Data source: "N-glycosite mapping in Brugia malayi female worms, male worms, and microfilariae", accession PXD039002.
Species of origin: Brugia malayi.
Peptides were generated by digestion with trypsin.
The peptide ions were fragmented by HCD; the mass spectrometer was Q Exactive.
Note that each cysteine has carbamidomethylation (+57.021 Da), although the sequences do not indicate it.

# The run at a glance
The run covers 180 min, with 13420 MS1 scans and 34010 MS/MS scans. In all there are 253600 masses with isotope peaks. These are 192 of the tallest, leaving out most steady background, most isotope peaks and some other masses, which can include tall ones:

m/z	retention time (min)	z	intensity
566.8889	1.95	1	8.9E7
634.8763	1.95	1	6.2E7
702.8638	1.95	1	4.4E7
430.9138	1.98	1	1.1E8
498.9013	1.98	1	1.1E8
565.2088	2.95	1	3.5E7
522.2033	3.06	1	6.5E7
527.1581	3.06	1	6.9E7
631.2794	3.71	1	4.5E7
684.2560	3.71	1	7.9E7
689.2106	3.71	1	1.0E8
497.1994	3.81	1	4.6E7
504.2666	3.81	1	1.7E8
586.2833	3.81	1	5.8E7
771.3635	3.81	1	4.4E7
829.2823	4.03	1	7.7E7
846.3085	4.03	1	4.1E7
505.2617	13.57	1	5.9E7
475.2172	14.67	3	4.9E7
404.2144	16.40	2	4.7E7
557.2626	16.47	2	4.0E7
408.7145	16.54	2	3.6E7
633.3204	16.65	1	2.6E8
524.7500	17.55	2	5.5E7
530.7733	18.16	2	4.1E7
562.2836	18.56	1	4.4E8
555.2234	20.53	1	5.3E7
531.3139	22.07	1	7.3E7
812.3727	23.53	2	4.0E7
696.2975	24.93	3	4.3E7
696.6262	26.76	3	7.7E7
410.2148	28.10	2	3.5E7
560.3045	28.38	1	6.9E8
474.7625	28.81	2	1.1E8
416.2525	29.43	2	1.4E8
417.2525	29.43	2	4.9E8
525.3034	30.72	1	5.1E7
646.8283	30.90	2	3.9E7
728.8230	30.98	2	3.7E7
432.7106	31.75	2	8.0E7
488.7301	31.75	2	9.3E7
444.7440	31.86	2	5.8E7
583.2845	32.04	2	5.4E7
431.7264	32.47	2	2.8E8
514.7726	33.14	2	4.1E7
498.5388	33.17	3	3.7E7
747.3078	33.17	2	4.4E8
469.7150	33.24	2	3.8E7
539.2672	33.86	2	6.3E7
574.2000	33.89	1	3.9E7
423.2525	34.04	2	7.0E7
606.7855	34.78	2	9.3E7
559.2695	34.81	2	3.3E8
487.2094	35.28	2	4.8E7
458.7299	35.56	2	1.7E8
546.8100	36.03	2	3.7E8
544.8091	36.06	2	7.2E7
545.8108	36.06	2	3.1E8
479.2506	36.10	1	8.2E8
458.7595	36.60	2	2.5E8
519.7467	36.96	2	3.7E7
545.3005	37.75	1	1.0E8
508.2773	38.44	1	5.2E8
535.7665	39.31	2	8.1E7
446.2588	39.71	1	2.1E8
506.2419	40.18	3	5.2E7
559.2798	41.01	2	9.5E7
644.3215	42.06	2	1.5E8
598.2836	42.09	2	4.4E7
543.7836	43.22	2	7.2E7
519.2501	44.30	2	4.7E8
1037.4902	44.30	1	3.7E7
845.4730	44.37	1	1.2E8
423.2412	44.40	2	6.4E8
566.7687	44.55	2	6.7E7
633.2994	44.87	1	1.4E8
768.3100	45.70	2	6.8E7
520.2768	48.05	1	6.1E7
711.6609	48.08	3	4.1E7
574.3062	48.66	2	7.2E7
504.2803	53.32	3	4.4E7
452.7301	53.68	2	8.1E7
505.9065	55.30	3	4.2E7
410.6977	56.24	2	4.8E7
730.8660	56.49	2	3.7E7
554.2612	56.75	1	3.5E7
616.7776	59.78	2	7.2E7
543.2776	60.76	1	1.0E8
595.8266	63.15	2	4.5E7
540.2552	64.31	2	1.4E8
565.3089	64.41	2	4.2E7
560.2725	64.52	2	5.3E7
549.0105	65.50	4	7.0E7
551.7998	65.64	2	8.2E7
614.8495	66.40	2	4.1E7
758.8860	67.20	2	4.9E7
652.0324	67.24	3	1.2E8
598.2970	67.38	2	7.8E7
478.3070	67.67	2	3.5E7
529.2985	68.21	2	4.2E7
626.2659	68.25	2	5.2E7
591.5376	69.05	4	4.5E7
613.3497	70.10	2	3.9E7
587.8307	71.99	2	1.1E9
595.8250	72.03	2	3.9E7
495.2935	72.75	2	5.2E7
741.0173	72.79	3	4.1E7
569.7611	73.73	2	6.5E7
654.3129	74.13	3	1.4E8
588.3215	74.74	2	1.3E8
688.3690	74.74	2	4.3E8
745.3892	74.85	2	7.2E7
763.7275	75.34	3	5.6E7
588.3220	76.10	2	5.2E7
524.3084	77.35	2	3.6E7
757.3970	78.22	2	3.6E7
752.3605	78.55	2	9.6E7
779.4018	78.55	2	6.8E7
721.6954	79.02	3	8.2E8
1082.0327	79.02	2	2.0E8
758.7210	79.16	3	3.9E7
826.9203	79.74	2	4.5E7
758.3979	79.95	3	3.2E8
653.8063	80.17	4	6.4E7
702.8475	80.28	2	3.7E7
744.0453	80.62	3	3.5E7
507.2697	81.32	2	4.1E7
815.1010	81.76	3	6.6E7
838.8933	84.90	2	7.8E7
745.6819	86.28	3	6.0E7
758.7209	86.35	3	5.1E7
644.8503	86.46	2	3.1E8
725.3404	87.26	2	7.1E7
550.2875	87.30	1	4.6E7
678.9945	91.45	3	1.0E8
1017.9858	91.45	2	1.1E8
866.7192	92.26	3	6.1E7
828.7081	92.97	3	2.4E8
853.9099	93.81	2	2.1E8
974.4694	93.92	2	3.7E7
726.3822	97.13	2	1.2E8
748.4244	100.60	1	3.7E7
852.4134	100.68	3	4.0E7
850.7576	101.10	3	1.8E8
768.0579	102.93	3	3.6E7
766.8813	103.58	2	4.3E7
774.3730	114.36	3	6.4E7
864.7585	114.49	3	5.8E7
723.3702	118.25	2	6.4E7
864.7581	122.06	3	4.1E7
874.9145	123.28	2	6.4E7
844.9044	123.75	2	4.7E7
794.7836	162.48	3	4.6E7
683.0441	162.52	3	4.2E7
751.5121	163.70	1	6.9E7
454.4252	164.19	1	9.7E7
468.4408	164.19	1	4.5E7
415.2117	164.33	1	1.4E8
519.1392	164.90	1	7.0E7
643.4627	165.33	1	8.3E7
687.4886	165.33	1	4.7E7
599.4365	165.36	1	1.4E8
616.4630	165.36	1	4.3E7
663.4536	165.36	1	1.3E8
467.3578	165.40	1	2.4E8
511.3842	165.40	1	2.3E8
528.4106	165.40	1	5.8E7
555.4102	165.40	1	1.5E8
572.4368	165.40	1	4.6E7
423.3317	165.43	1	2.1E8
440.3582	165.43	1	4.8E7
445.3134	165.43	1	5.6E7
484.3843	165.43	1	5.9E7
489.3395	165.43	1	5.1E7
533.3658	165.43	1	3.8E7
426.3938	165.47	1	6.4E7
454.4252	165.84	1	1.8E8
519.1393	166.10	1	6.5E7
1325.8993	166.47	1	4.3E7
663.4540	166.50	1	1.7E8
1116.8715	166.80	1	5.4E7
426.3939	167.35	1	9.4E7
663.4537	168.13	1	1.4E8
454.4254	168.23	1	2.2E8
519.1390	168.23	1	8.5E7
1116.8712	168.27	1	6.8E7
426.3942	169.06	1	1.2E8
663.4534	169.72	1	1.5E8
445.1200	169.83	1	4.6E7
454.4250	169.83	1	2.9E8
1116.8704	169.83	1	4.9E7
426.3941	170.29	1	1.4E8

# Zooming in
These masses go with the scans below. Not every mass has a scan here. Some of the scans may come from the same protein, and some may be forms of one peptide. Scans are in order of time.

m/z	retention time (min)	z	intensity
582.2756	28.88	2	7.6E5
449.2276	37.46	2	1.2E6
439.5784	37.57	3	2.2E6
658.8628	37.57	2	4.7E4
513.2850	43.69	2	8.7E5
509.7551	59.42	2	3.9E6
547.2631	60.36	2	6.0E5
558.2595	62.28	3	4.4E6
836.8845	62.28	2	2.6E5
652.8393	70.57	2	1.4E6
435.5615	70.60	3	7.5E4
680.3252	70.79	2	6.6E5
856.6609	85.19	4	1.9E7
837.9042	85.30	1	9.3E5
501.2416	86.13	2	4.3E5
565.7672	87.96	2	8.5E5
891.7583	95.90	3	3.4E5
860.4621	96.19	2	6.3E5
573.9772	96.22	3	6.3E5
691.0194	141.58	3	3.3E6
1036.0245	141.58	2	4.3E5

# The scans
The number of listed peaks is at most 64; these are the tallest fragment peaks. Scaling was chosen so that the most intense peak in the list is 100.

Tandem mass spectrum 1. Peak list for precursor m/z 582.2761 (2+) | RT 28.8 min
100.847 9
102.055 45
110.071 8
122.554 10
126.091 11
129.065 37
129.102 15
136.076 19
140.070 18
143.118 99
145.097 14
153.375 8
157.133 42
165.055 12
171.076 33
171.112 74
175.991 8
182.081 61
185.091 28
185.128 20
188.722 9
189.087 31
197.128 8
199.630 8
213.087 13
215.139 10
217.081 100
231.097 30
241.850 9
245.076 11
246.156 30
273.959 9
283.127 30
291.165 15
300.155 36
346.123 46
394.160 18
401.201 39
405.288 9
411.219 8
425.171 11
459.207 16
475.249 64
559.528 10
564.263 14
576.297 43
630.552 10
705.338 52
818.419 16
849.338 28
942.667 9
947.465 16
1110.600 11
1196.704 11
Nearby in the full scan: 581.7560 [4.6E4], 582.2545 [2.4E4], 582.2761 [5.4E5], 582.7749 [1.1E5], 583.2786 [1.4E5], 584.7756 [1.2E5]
Assignment: TDELETPSGSK - firm
From: Aconitate hydratase, mitochondrial (bma-aco-2.5, A0A0J9Y9D6)
Peak labels: 291.165 y3, 475.249 y5, 576.297 y6, 705.338 y7, 818.419 y8, 947.465 y9, 217.081 b2, 346.123 b3, 459.207 b4, 129.102 y1-18, 401.201 y8-17(2+), 189.087 a2, 102.055 immonium E

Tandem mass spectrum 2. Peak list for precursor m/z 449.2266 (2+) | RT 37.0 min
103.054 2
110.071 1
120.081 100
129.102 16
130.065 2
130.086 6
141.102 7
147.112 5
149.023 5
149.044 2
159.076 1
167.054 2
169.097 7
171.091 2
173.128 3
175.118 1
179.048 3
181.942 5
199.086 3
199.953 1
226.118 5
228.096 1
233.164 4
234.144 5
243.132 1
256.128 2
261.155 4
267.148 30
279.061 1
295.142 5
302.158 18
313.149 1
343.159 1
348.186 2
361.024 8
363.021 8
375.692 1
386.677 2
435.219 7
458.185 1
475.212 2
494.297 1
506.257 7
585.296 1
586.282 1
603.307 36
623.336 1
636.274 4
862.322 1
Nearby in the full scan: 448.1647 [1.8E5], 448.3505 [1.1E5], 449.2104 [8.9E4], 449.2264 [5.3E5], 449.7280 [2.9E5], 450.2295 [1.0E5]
Assignment: FFPASSNK - firm
From: Protein disulfide-isomerase (pdi, A0A1S0S010)
Peak labels: 147.112 y1, 261.155 y2, 348.186 y3, 435.219 y4, 506.257 y5, 603.307 y6, 302.158 y6(2+), 375.692 y7(2+), 295.142 b2, 129.102 y1-18, 130.086 y1-17, 585.296 y6-18, 586.282 y6-17, 267.148 a2, 141.102 PA-28 internal, 159.076 AS internal, 169.097 PA internal, 256.128 PAS internal, 343.159 PASS internal, 120.081 immonium F

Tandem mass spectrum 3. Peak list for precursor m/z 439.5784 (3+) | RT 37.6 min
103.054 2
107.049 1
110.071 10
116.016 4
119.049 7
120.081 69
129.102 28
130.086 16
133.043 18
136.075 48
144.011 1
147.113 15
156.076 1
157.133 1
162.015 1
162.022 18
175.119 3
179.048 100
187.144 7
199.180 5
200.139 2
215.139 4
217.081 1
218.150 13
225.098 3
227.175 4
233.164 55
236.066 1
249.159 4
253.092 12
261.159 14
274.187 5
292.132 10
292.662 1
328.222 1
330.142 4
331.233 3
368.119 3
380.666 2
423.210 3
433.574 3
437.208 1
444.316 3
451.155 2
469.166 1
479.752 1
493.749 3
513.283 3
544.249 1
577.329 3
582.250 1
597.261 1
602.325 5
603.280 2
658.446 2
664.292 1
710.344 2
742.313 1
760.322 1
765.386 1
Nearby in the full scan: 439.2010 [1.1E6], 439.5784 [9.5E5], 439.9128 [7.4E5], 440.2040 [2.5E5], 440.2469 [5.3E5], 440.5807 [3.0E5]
Assignment: YKDHDTILIAK - firm
From: Protein disulfide-isomerase (pdi, A0A1S0S010)
Peak labels: 147.113 y1, 218.150 y2, 331.233 y3, 444.316 y4, 658.446 y6, 513.283 y9(2+), 577.329 y10(2+), 544.249 b4, 330.142 b5(2+), 760.322 b6, 380.666 b6(2+), 437.208 b7(2+), 493.749 b8(2+), 129.102 y1-18, 130.086 y1-17, 200.139 y2-18, 742.313 b6-18, 433.574 precursor-18(3+), 328.222 TIL internal, 368.119 DHD internal, 469.166 DHDT internal, 110.071 immonium H, 136.075 immonium Y

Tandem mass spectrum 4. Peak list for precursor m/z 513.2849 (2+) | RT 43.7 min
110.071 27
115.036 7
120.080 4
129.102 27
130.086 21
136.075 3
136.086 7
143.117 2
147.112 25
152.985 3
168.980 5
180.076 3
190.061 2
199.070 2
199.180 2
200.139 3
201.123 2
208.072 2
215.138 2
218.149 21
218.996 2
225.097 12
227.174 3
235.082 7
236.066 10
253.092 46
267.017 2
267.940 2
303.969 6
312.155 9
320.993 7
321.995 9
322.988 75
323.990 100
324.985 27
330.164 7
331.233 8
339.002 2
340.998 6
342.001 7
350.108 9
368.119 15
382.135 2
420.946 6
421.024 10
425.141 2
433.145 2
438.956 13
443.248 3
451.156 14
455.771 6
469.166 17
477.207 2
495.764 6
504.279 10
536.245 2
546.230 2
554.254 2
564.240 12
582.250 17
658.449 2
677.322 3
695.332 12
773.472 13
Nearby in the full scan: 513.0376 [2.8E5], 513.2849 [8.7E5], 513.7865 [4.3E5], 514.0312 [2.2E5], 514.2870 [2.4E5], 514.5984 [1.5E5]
Compared with scan 3, this peptide measures about 291.16 Da lighter. Recurring here: scan 3's y1, y2, y3 and y6. Shifted by that mass: that scan's b4 to 253.092 (b2 here), b6 to 469.166 (b4 here).
Assignment: DHDTILIAK - firm
From: Protein disulfide-isomerase (pdi, A0A1S0S010)
Peak labels: 147.112 y1, 218.149 y2, 331.233 y3, 658.449 y6, 773.472 y7, 455.771 y8(2+), 253.092 b2, 368.119 b3, 469.166 b4, 582.250 b5, 695.332 b6, 129.102 y1-18, 130.086 y1-17, 200.139 y2-18, 201.123 y2-17, 235.082 b2-18, 350.108 b3-18, 451.156 b4-18, 564.240 b5-18, 677.322 b6-18, 225.097 a2, 554.254 a5, 504.279 precursor-18(2+), 199.180 IL-28 internal, 215.138 TI internal, 227.174 IL internal, 312.155 DTI-18 internal, 330.164 DTI internal, 443.248 DTIL internal, 110.071 immonium H

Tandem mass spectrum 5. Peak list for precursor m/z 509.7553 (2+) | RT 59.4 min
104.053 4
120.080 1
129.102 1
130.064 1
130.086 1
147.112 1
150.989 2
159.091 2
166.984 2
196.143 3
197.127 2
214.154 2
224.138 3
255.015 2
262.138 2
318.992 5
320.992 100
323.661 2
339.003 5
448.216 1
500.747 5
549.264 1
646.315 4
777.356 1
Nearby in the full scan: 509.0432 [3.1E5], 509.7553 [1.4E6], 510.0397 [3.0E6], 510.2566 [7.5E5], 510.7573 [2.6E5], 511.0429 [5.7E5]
Assignment: QLMPTWDK - firm
From: Protein disulfide-isomerase (pdi, A0A1S0S010)
Peak labels: 147.112 y1, 262.138 y2, 448.216 y3, 549.264 y4, 646.315 y5, 323.661 y5(2+), 777.356 y6, 129.102 y1-18, 130.086 y1-17, 224.138 b2-18, 214.154 a2, 500.747 precursor-18(2+), 104.053 immonium M, 159.091 immonium W

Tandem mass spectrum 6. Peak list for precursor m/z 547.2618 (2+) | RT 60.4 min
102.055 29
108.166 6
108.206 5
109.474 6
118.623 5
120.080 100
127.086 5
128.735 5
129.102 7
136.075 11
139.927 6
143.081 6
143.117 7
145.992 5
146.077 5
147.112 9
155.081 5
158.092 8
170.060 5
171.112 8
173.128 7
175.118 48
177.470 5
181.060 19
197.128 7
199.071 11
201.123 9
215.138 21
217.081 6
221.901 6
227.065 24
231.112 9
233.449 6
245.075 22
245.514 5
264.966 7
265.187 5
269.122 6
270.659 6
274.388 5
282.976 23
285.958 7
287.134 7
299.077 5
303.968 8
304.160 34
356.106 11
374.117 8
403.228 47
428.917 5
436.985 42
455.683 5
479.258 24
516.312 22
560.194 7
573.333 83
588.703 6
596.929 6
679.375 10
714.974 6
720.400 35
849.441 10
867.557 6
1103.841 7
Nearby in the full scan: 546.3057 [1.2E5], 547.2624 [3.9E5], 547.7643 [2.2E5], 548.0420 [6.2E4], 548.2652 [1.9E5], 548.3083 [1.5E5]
Assignment: EDEFGLVER - firm
From: Bm10991 (Bm10991, A0A0K0IQ83)
Peak labels: 175.118 y1, 304.160 y2, 403.228 y3, 516.312 y4, 573.333 y5, 720.400 y6, 849.441 y7, 245.075 b2, 374.117 b3, 158.092 y1-17, 287.134 y2-17, 227.065 b2-18, 356.106 b3-18, 560.194 b5-18, 102.055 a1, 217.081 a2, 143.117 GL-28 internal, 171.112 GL internal, 120.080 immonium F

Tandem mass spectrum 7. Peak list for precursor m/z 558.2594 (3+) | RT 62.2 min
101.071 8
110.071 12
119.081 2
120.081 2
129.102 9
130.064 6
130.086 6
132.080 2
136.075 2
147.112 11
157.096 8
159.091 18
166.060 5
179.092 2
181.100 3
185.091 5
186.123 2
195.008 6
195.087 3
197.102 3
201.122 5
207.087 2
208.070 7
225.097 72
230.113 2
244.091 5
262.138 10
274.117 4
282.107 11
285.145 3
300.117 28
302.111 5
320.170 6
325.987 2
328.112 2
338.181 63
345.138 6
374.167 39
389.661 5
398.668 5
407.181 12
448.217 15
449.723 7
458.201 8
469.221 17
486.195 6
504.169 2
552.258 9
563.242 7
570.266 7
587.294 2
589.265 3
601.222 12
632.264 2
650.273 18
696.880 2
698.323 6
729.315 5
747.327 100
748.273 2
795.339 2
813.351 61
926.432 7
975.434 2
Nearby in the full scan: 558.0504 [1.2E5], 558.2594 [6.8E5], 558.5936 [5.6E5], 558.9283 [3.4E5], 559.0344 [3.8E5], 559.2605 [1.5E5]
Assignment: SHLMTQDIPSDWDK - firm
From: Protein disulfide-isomerase (pdi, A0A1S0S010)
Peak labels: 147.112 y1, 262.138 y2, 448.217 y3, 563.242 y4, 650.273 y5, 747.327 y6, 374.167 y6(2+), 975.434 y8, 225.097 b2, 338.181 b3, 469.221 b4, 570.266 b5, 698.323 b6, 813.351 b7, 407.181 b7(2+), 926.432 b8, 129.102 y1-18, 130.086 y1-17, 632.264 y5-18, 729.315 y6-18, 207.087 b2-18, 320.170 b3-18, 795.339 b7-18, 398.668 b7-17(2+), 197.102 a2, 157.096 PS-28 internal, 185.091 PS internal, 230.113 TQ internal, 244.091 QD internal, 274.117 DW-28 internal, 282.107 PSD-18 internal, 300.117 PSD internal, 302.111 DW internal, 345.138 TQD internal, 486.195 PSDW internal, 504.169 SDWD internal, 601.222 PSDWD internal, 101.071 immonium Q, 110.071 immonium H, 159.091 immonium W

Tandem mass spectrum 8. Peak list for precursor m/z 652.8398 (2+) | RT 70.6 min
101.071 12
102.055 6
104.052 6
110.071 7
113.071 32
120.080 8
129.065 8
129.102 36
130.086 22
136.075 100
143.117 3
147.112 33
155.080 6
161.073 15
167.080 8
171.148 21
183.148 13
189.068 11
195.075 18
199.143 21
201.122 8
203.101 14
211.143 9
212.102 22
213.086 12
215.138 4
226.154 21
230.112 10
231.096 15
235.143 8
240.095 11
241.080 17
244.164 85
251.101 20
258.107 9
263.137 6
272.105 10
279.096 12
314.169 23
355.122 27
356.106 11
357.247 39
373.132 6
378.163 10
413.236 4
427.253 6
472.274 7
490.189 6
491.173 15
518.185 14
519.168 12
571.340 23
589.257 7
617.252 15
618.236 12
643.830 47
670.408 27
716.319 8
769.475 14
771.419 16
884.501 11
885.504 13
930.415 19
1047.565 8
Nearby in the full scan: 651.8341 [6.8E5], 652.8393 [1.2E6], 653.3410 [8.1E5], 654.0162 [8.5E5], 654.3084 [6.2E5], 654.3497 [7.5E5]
Assignment: QEDYVVVDIPK - firm
From: BMA-MEV-1 (bma-mev-1, A0A0K0JJQ0)
Peak labels: 147.112 y1, 244.164 y2, 357.247 y3, 472.274 y4, 571.340 y5, 670.408 y6, 769.475 y7, 1047.565 y9, 258.107 b2, 373.132 b3, 129.102 y1-18, 130.086 y1-17, 226.154 y2-18, 240.095 b2-18, 241.080 b2-17, 355.122 b3-18, 356.106 b3-17, 518.185 b4-18, 519.168 b4-17, 617.252 b5-18, 618.236 b5-17, 716.319 b6-18, 930.415 b8-18, 101.071 a1, 230.112 a2, 643.830 precursor-18(2+), 171.148 VV-28 internal, 183.148 IP-28 internal, 199.143 VV internal, 211.143 IP internal, 235.143 YV-28 internal, 251.101 DY-28 internal, 263.137 YV internal, 279.096 DY internal, 314.169 VVD internal, 378.163 DYV internal, 413.236 VVVD internal, 427.253 VVDI internal, 102.055 immonium E, 136.075 immonium Y

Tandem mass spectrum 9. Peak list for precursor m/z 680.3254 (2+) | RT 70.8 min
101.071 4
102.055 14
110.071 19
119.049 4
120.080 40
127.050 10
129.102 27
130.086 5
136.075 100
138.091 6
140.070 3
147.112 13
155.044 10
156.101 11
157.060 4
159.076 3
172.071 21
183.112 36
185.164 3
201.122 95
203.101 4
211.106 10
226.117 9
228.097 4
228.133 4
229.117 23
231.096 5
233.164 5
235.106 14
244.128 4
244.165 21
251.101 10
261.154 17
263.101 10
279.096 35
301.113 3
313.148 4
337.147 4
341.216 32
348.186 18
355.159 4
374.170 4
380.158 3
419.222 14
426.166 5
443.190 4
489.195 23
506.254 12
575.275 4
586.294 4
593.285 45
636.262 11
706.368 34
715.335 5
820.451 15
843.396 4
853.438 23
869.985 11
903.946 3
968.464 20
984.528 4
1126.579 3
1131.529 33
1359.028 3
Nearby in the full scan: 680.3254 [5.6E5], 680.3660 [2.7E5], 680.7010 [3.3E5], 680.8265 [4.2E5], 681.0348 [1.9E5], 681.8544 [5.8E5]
Assignment: EVYDFLSSASNK - firm
From: Aconitate hydratase, mitochondrial (bma-aco-2.5, A0A0J9Y9D6)
Peak labels: 147.112 y1, 261.154 y2, 348.186 y3, 419.222 y4, 506.254 y5, 593.285 y6, 706.368 y7, 853.438 y8, 968.464 y9, 1131.529 y10, 229.117 b2, 129.102 y1-18, 130.086 y1-17, 244.128 y2-17, 575.275 y6-18, 211.106 b2-18, 374.170 b3-18, 489.195 b4-18, 636.262 b5-18, 102.055 a1, 201.122 a2, 159.076 SA internal, 235.106 DF-28 internal, 251.101 YD-28 internal, 263.101 DF internal, 279.096 YD internal, 426.166 YDF internal, 120.080 immonium F, 136.075 immonium Y

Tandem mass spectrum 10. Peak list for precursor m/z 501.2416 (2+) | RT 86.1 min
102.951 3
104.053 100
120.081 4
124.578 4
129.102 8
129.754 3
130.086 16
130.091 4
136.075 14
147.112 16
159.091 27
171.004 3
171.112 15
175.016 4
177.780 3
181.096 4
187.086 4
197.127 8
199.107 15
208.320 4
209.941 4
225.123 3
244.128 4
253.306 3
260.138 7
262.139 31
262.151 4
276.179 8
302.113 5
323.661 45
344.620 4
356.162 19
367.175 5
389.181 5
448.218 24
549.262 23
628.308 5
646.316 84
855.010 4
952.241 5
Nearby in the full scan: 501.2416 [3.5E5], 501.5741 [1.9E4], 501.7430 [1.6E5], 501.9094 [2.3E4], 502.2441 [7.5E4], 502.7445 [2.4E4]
Relative to scan 5, the neutral mass is about 17.03 Da lighter. Shared peaks include scan 5's y1, y2, y3, y4, y5 and y5(2+).
Assignment: (pyro)-QLMPTWDK - firm
From: Protein disulfide-isomerase (pdi, A0A1S0S010)
Peak labels: 147.112 y1, 262.139 y2, 448.218 y3, 549.262 y4, 646.316 y5, 323.661 y5(2+), 389.181 y6(2+), 225.123 b2, 356.162 b3, 129.102 y1-18, 130.086 y1-17, 244.128 y2-18, 628.308 y5-18, 197.127 a2, 171.112 PT-28 internal, 181.096 PT-18 internal, 199.107 PT internal, 302.113 WD internal, 104.053 immonium M, 159.091 immonium W

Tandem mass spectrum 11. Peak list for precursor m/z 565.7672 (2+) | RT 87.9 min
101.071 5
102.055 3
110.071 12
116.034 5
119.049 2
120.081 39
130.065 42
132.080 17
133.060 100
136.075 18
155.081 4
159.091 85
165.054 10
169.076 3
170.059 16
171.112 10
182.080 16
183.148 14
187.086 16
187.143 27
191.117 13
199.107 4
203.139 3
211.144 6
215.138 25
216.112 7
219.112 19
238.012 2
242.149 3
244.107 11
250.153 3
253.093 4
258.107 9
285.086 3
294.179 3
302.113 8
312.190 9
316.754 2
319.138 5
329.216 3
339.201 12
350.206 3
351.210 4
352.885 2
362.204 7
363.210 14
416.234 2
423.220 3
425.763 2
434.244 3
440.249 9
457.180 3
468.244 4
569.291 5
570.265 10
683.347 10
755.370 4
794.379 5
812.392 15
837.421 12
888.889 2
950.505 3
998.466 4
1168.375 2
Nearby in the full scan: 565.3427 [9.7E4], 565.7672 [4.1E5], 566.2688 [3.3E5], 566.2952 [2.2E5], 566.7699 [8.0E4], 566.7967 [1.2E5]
Assignment: TPIQEWGWN - firm
From: BMA-MEV-1 (bma-mev-1, A0A0K0JJQ0)
Peak labels: 133.060 y1, 319.138 y2, 199.107 b2, 312.190 b3, 440.249 b4, 569.291 b5, 755.370 b6, 812.392 b7, 998.466 b8, 116.034 y1-17, 302.113 y2-17, 294.179 b3-18, 423.220 b4-17, 794.379 b7-18, 171.112 a2, 339.201 PIQ internal, 468.244 PIQE internal, 101.071 immonium Q, 102.055 immonium E, 159.091 immonium W

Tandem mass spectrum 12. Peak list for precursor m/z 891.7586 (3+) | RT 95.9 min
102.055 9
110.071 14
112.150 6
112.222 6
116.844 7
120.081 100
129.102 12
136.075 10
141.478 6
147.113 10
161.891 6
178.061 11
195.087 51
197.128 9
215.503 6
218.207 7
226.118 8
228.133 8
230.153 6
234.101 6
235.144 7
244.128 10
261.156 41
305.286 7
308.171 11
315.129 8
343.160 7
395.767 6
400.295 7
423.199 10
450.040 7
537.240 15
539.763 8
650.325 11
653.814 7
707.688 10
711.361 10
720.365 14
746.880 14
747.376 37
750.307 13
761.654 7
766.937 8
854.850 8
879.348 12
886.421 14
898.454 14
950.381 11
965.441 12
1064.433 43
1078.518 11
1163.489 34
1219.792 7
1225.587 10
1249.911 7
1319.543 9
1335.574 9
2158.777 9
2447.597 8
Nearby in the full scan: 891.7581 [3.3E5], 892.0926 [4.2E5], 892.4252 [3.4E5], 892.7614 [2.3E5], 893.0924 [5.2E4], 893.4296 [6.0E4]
Assignment: GHLDNISNNLFLTAVNAENDEMNK - firm
From: Aconitate hydratase, mitochondrial (bma-aco-2.5, A0A0J9Y9D6)
Peak labels: 147.113 y1, 261.156 y2, 750.307 y6, 879.348 y7, 950.381 y8, 1064.433 y9, 1163.489 y10, 1335.574 y12, 195.087 b2, 308.171 b3, 423.199 b4, 537.240 b5, 650.325 b6, 965.441 b9, 1078.518 b10, 539.763 b10(2+), 1225.587 b11, 720.365 b13(2+), 129.102 y1-18, 244.128 y2-17, 711.361 b13-18(2+), 746.880 b14-18(2+), 747.376 b14-17(2+), 228.133 NI internal, 315.129 NAE internal, 343.160 LDN internal, 102.055 immonium E, 110.071 immonium H, 120.081 immonium F

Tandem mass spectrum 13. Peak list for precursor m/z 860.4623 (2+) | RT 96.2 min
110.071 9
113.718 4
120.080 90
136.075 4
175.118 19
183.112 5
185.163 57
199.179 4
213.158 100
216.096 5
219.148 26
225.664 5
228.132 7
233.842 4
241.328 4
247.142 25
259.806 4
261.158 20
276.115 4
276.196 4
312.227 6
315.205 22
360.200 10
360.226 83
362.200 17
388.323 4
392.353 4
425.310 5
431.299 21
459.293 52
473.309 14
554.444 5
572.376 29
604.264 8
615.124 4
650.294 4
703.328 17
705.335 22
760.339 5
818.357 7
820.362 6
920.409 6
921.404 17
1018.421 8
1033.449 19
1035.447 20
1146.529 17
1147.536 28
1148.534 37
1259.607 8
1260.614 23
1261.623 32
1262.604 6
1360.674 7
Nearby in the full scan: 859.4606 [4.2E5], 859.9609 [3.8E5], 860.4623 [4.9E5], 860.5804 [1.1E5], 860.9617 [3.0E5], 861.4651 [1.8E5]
Assignment: VLFVIINTDVEDNAR with an M+2 precursor - firm
From: Protein disulfide-isomerase (pdi, A0A1S0S010)
Peak labels: 175.118 y1, 360.200 y3, 604.264 y5, 703.328 y6, 818.357 y7, 1033.449 y9, 1146.529 y10, 1259.607 y11, 213.158 b2, 360.226 b3, 459.293 b4, 572.376 b5, 185.163 a2, 431.299 a4, 216.096 NT internal, 219.148 FV-28 internal, 228.132 IN internal, 247.142 FV internal, 261.158 LF internal, 473.309 LFVI internal, 120.080 immonium F, 1147.536 y10 M+1, 1148.534 y10 M+2, 1260.614 y11 M+1, 1261.623 y11 M+2

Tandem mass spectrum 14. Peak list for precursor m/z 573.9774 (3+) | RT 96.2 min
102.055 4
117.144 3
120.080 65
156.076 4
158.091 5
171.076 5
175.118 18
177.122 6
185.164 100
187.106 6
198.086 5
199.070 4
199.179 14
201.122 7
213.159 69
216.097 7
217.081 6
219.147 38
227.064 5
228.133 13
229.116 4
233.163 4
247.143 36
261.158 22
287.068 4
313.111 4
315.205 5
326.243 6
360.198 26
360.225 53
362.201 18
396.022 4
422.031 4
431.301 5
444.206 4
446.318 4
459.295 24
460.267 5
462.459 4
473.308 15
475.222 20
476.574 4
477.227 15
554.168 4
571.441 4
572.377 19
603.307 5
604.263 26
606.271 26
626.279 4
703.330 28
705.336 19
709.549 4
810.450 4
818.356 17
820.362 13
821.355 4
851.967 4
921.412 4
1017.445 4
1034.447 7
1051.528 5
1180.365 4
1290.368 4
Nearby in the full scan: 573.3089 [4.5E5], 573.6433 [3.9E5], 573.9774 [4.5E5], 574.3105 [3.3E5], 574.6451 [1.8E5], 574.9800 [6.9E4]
Assignment: VLFVIINTDVEDNAR with an M+2 precursor - firm
From: Protein disulfide-isomerase (pdi, A0A1S0S010)
Peak labels: 175.118 y1, 360.198 y3, 475.222 y4, 604.263 y5, 703.330 y6, 818.356 y7, 213.159 b2, 360.225 b3, 459.295 b4, 572.377 b5, 158.091 y1-17, 185.164 a2, 431.301 a4, 198.086 NT-18 internal, 199.070 TD-18 internal, 201.122 VE-28 internal, 216.097 NT internal, 217.081 TD internal, 219.147 FV-28 internal, 228.133 IN internal, 229.116 VE internal, 233.163 LF-28 internal, 247.143 FV internal, 261.158 LF internal, 326.243 VII internal, 444.206 INTD internal, 473.308 LFVI internal, 102.055 immonium E, 120.080 immonium F

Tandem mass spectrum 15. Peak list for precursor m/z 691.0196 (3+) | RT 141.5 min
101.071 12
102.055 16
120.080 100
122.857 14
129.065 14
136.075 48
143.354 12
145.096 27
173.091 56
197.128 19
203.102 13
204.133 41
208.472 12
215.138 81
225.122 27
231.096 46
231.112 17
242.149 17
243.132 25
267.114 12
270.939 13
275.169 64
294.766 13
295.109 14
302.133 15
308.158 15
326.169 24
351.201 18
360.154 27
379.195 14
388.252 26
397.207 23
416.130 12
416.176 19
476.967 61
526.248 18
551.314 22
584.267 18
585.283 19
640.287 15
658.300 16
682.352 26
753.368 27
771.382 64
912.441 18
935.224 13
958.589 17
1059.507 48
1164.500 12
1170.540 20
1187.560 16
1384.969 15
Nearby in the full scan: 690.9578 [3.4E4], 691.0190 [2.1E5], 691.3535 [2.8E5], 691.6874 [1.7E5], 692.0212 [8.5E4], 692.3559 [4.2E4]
Assignment: EITAENIIQFTEMYLAGK - firm
From: Protein disulfide-isomerase (pdi, A0A1S0S010)
Peak labels: 204.133 y2, 275.169 y3, 388.252 y4, 551.314 y5, 682.352 y6, 912.441 y8, 1059.507 y9, 1187.560 y10, 243.132 b2, 658.300 b6, 771.382 b7, 1170.540 y10-17, 585.283 y10-18(2+), 225.122 b2-18, 326.169 b3-18, 397.207 b4-18, 526.248 b5-18, 640.287 b6-18, 753.368 b7-18, 102.055 a1, 215.138 a2, 129.065 AG internal, 145.096 TA-28 internal, 173.091 TA internal, 203.102 TE-28 internal, 231.096 TE internal, 242.149 IQ internal, 267.114 MY-28 internal, 295.109 MY internal, 302.133 TAE internal, 416.176 TAEN internal, 101.071 immonium Q, 120.080 immonium F, 136.075 immonium Y

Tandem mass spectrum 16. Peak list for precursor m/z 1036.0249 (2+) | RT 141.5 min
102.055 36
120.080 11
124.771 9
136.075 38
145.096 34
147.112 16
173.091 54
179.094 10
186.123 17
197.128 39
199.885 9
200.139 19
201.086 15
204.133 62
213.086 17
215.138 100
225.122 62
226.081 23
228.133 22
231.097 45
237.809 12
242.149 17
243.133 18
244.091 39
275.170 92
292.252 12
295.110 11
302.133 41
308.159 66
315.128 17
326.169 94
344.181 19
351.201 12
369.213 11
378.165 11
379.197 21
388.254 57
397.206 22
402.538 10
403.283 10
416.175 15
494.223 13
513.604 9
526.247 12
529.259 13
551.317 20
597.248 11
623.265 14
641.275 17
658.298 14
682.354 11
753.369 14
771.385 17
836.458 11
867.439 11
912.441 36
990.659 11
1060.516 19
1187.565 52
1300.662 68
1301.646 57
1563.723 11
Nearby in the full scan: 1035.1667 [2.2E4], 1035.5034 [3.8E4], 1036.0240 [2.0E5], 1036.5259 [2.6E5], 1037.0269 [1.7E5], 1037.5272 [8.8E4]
Same neutral mass as scan 15, in a different charge state and at about the same time. The peaks in common include that scan's b7, y2, y3, y4, y5, y6, y8 and y10.
Assignment: EITAENIIQFTEMYLAGK - firm
From: Protein disulfide-isomerase (pdi, A0A1S0S010)
Peak labels: 147.112 y1, 204.133 y2, 275.170 y3, 388.254 y4, 551.317 y5, 682.354 y6, 912.441 y8, 1187.565 y10, 1300.662 y11, 243.133 b2, 344.181 b3, 658.298 b6, 771.385 b7, 186.123 y2-18, 225.122 b2-18, 326.169 b3-18, 397.206 b4-18, 526.247 b5-18, 641.275 b6-17, 753.369 b7-18, 867.439 b8-17, 102.055 a1, 215.138 a2, 145.096 TA-28 internal, 173.091 TA internal, 200.139 NI-28 internal, 201.086 AE internal, 213.086 TE-18 internal, 226.081 EN-18 internal, 228.133 NI internal, 231.097 TE internal, 242.149 IQ internal, 244.091 EN internal, 295.110 MY internal, 302.133 TAE internal, 315.128 AEN internal, 378.165 FTE internal, 416.175 TAEN internal, 120.080 immonium F, 136.075 immonium Y

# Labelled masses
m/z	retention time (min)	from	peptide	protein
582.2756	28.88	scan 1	TDELETPSGSK	bma-aco-2.5
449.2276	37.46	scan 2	FFPASSNK	pdi
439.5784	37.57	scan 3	YKDHDTILIAK	pdi
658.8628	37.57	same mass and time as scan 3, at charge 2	YKDHDTILIAK	pdi
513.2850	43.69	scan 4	DHDTILIAK	pdi
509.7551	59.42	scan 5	QLMPTWDK	pdi
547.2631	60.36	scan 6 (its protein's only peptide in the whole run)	EDEFGLVER	Bm10991 (A0A0K0IQ83) (rests on one peptide)
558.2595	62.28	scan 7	SHLMTQDIPSDWDK	pdi
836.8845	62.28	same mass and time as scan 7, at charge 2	SHLMTQDIPSDWDK	pdi
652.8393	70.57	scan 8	QEDYVVVDIPK	bma-mev-1
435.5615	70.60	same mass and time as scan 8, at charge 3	QEDYVVVDIPK	bma-mev-1
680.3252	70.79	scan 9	EVYDFLSSASNK	bma-aco-2.5
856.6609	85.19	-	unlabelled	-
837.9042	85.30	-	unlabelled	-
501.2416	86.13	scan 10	(pyro)-QLMPTWDK	pdi
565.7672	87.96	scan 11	TPIQEWGWN	bma-mev-1
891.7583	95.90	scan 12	GHLDNISNNLFLTAVNAENDEMNK	bma-aco-2.5
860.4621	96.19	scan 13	VLFVIINTDVEDNAR with an M+2 precursor	pdi
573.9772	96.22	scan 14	VLFVIINTDVEDNAR with an M+2 precursor	pdi
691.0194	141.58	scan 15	EITAENIIQFTEMYLAGK	pdi
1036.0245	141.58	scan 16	EITAENIIQFTEMYLAGK	pdi

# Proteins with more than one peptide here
- Scans 1, 9 and 12: 3 peptides of Aconitate hydratase, mitochondrial (bma-aco-2.5, A0A0J9Y9D6). These scans cover residues 148-159, 507-517 and 601-624 of its 774 residues.
- Scans 2, 3, 4, 5, 7, 10, 13, 14, 15 and 16: 7 peptides of Protein disulfide-isomerase (pdi, A0A1S0S010). These scans cover residues 288-302, 335-352, 355-368, 404-411, 416-426 and 447-454 of its 503 residues.
- Scans 8 and 11: 2 peptides of BMA-MEV-1 (bma-mev-1, A0A0K0JJQ0). These scans cover residues 35-43 and 177-187 of its 188 residues.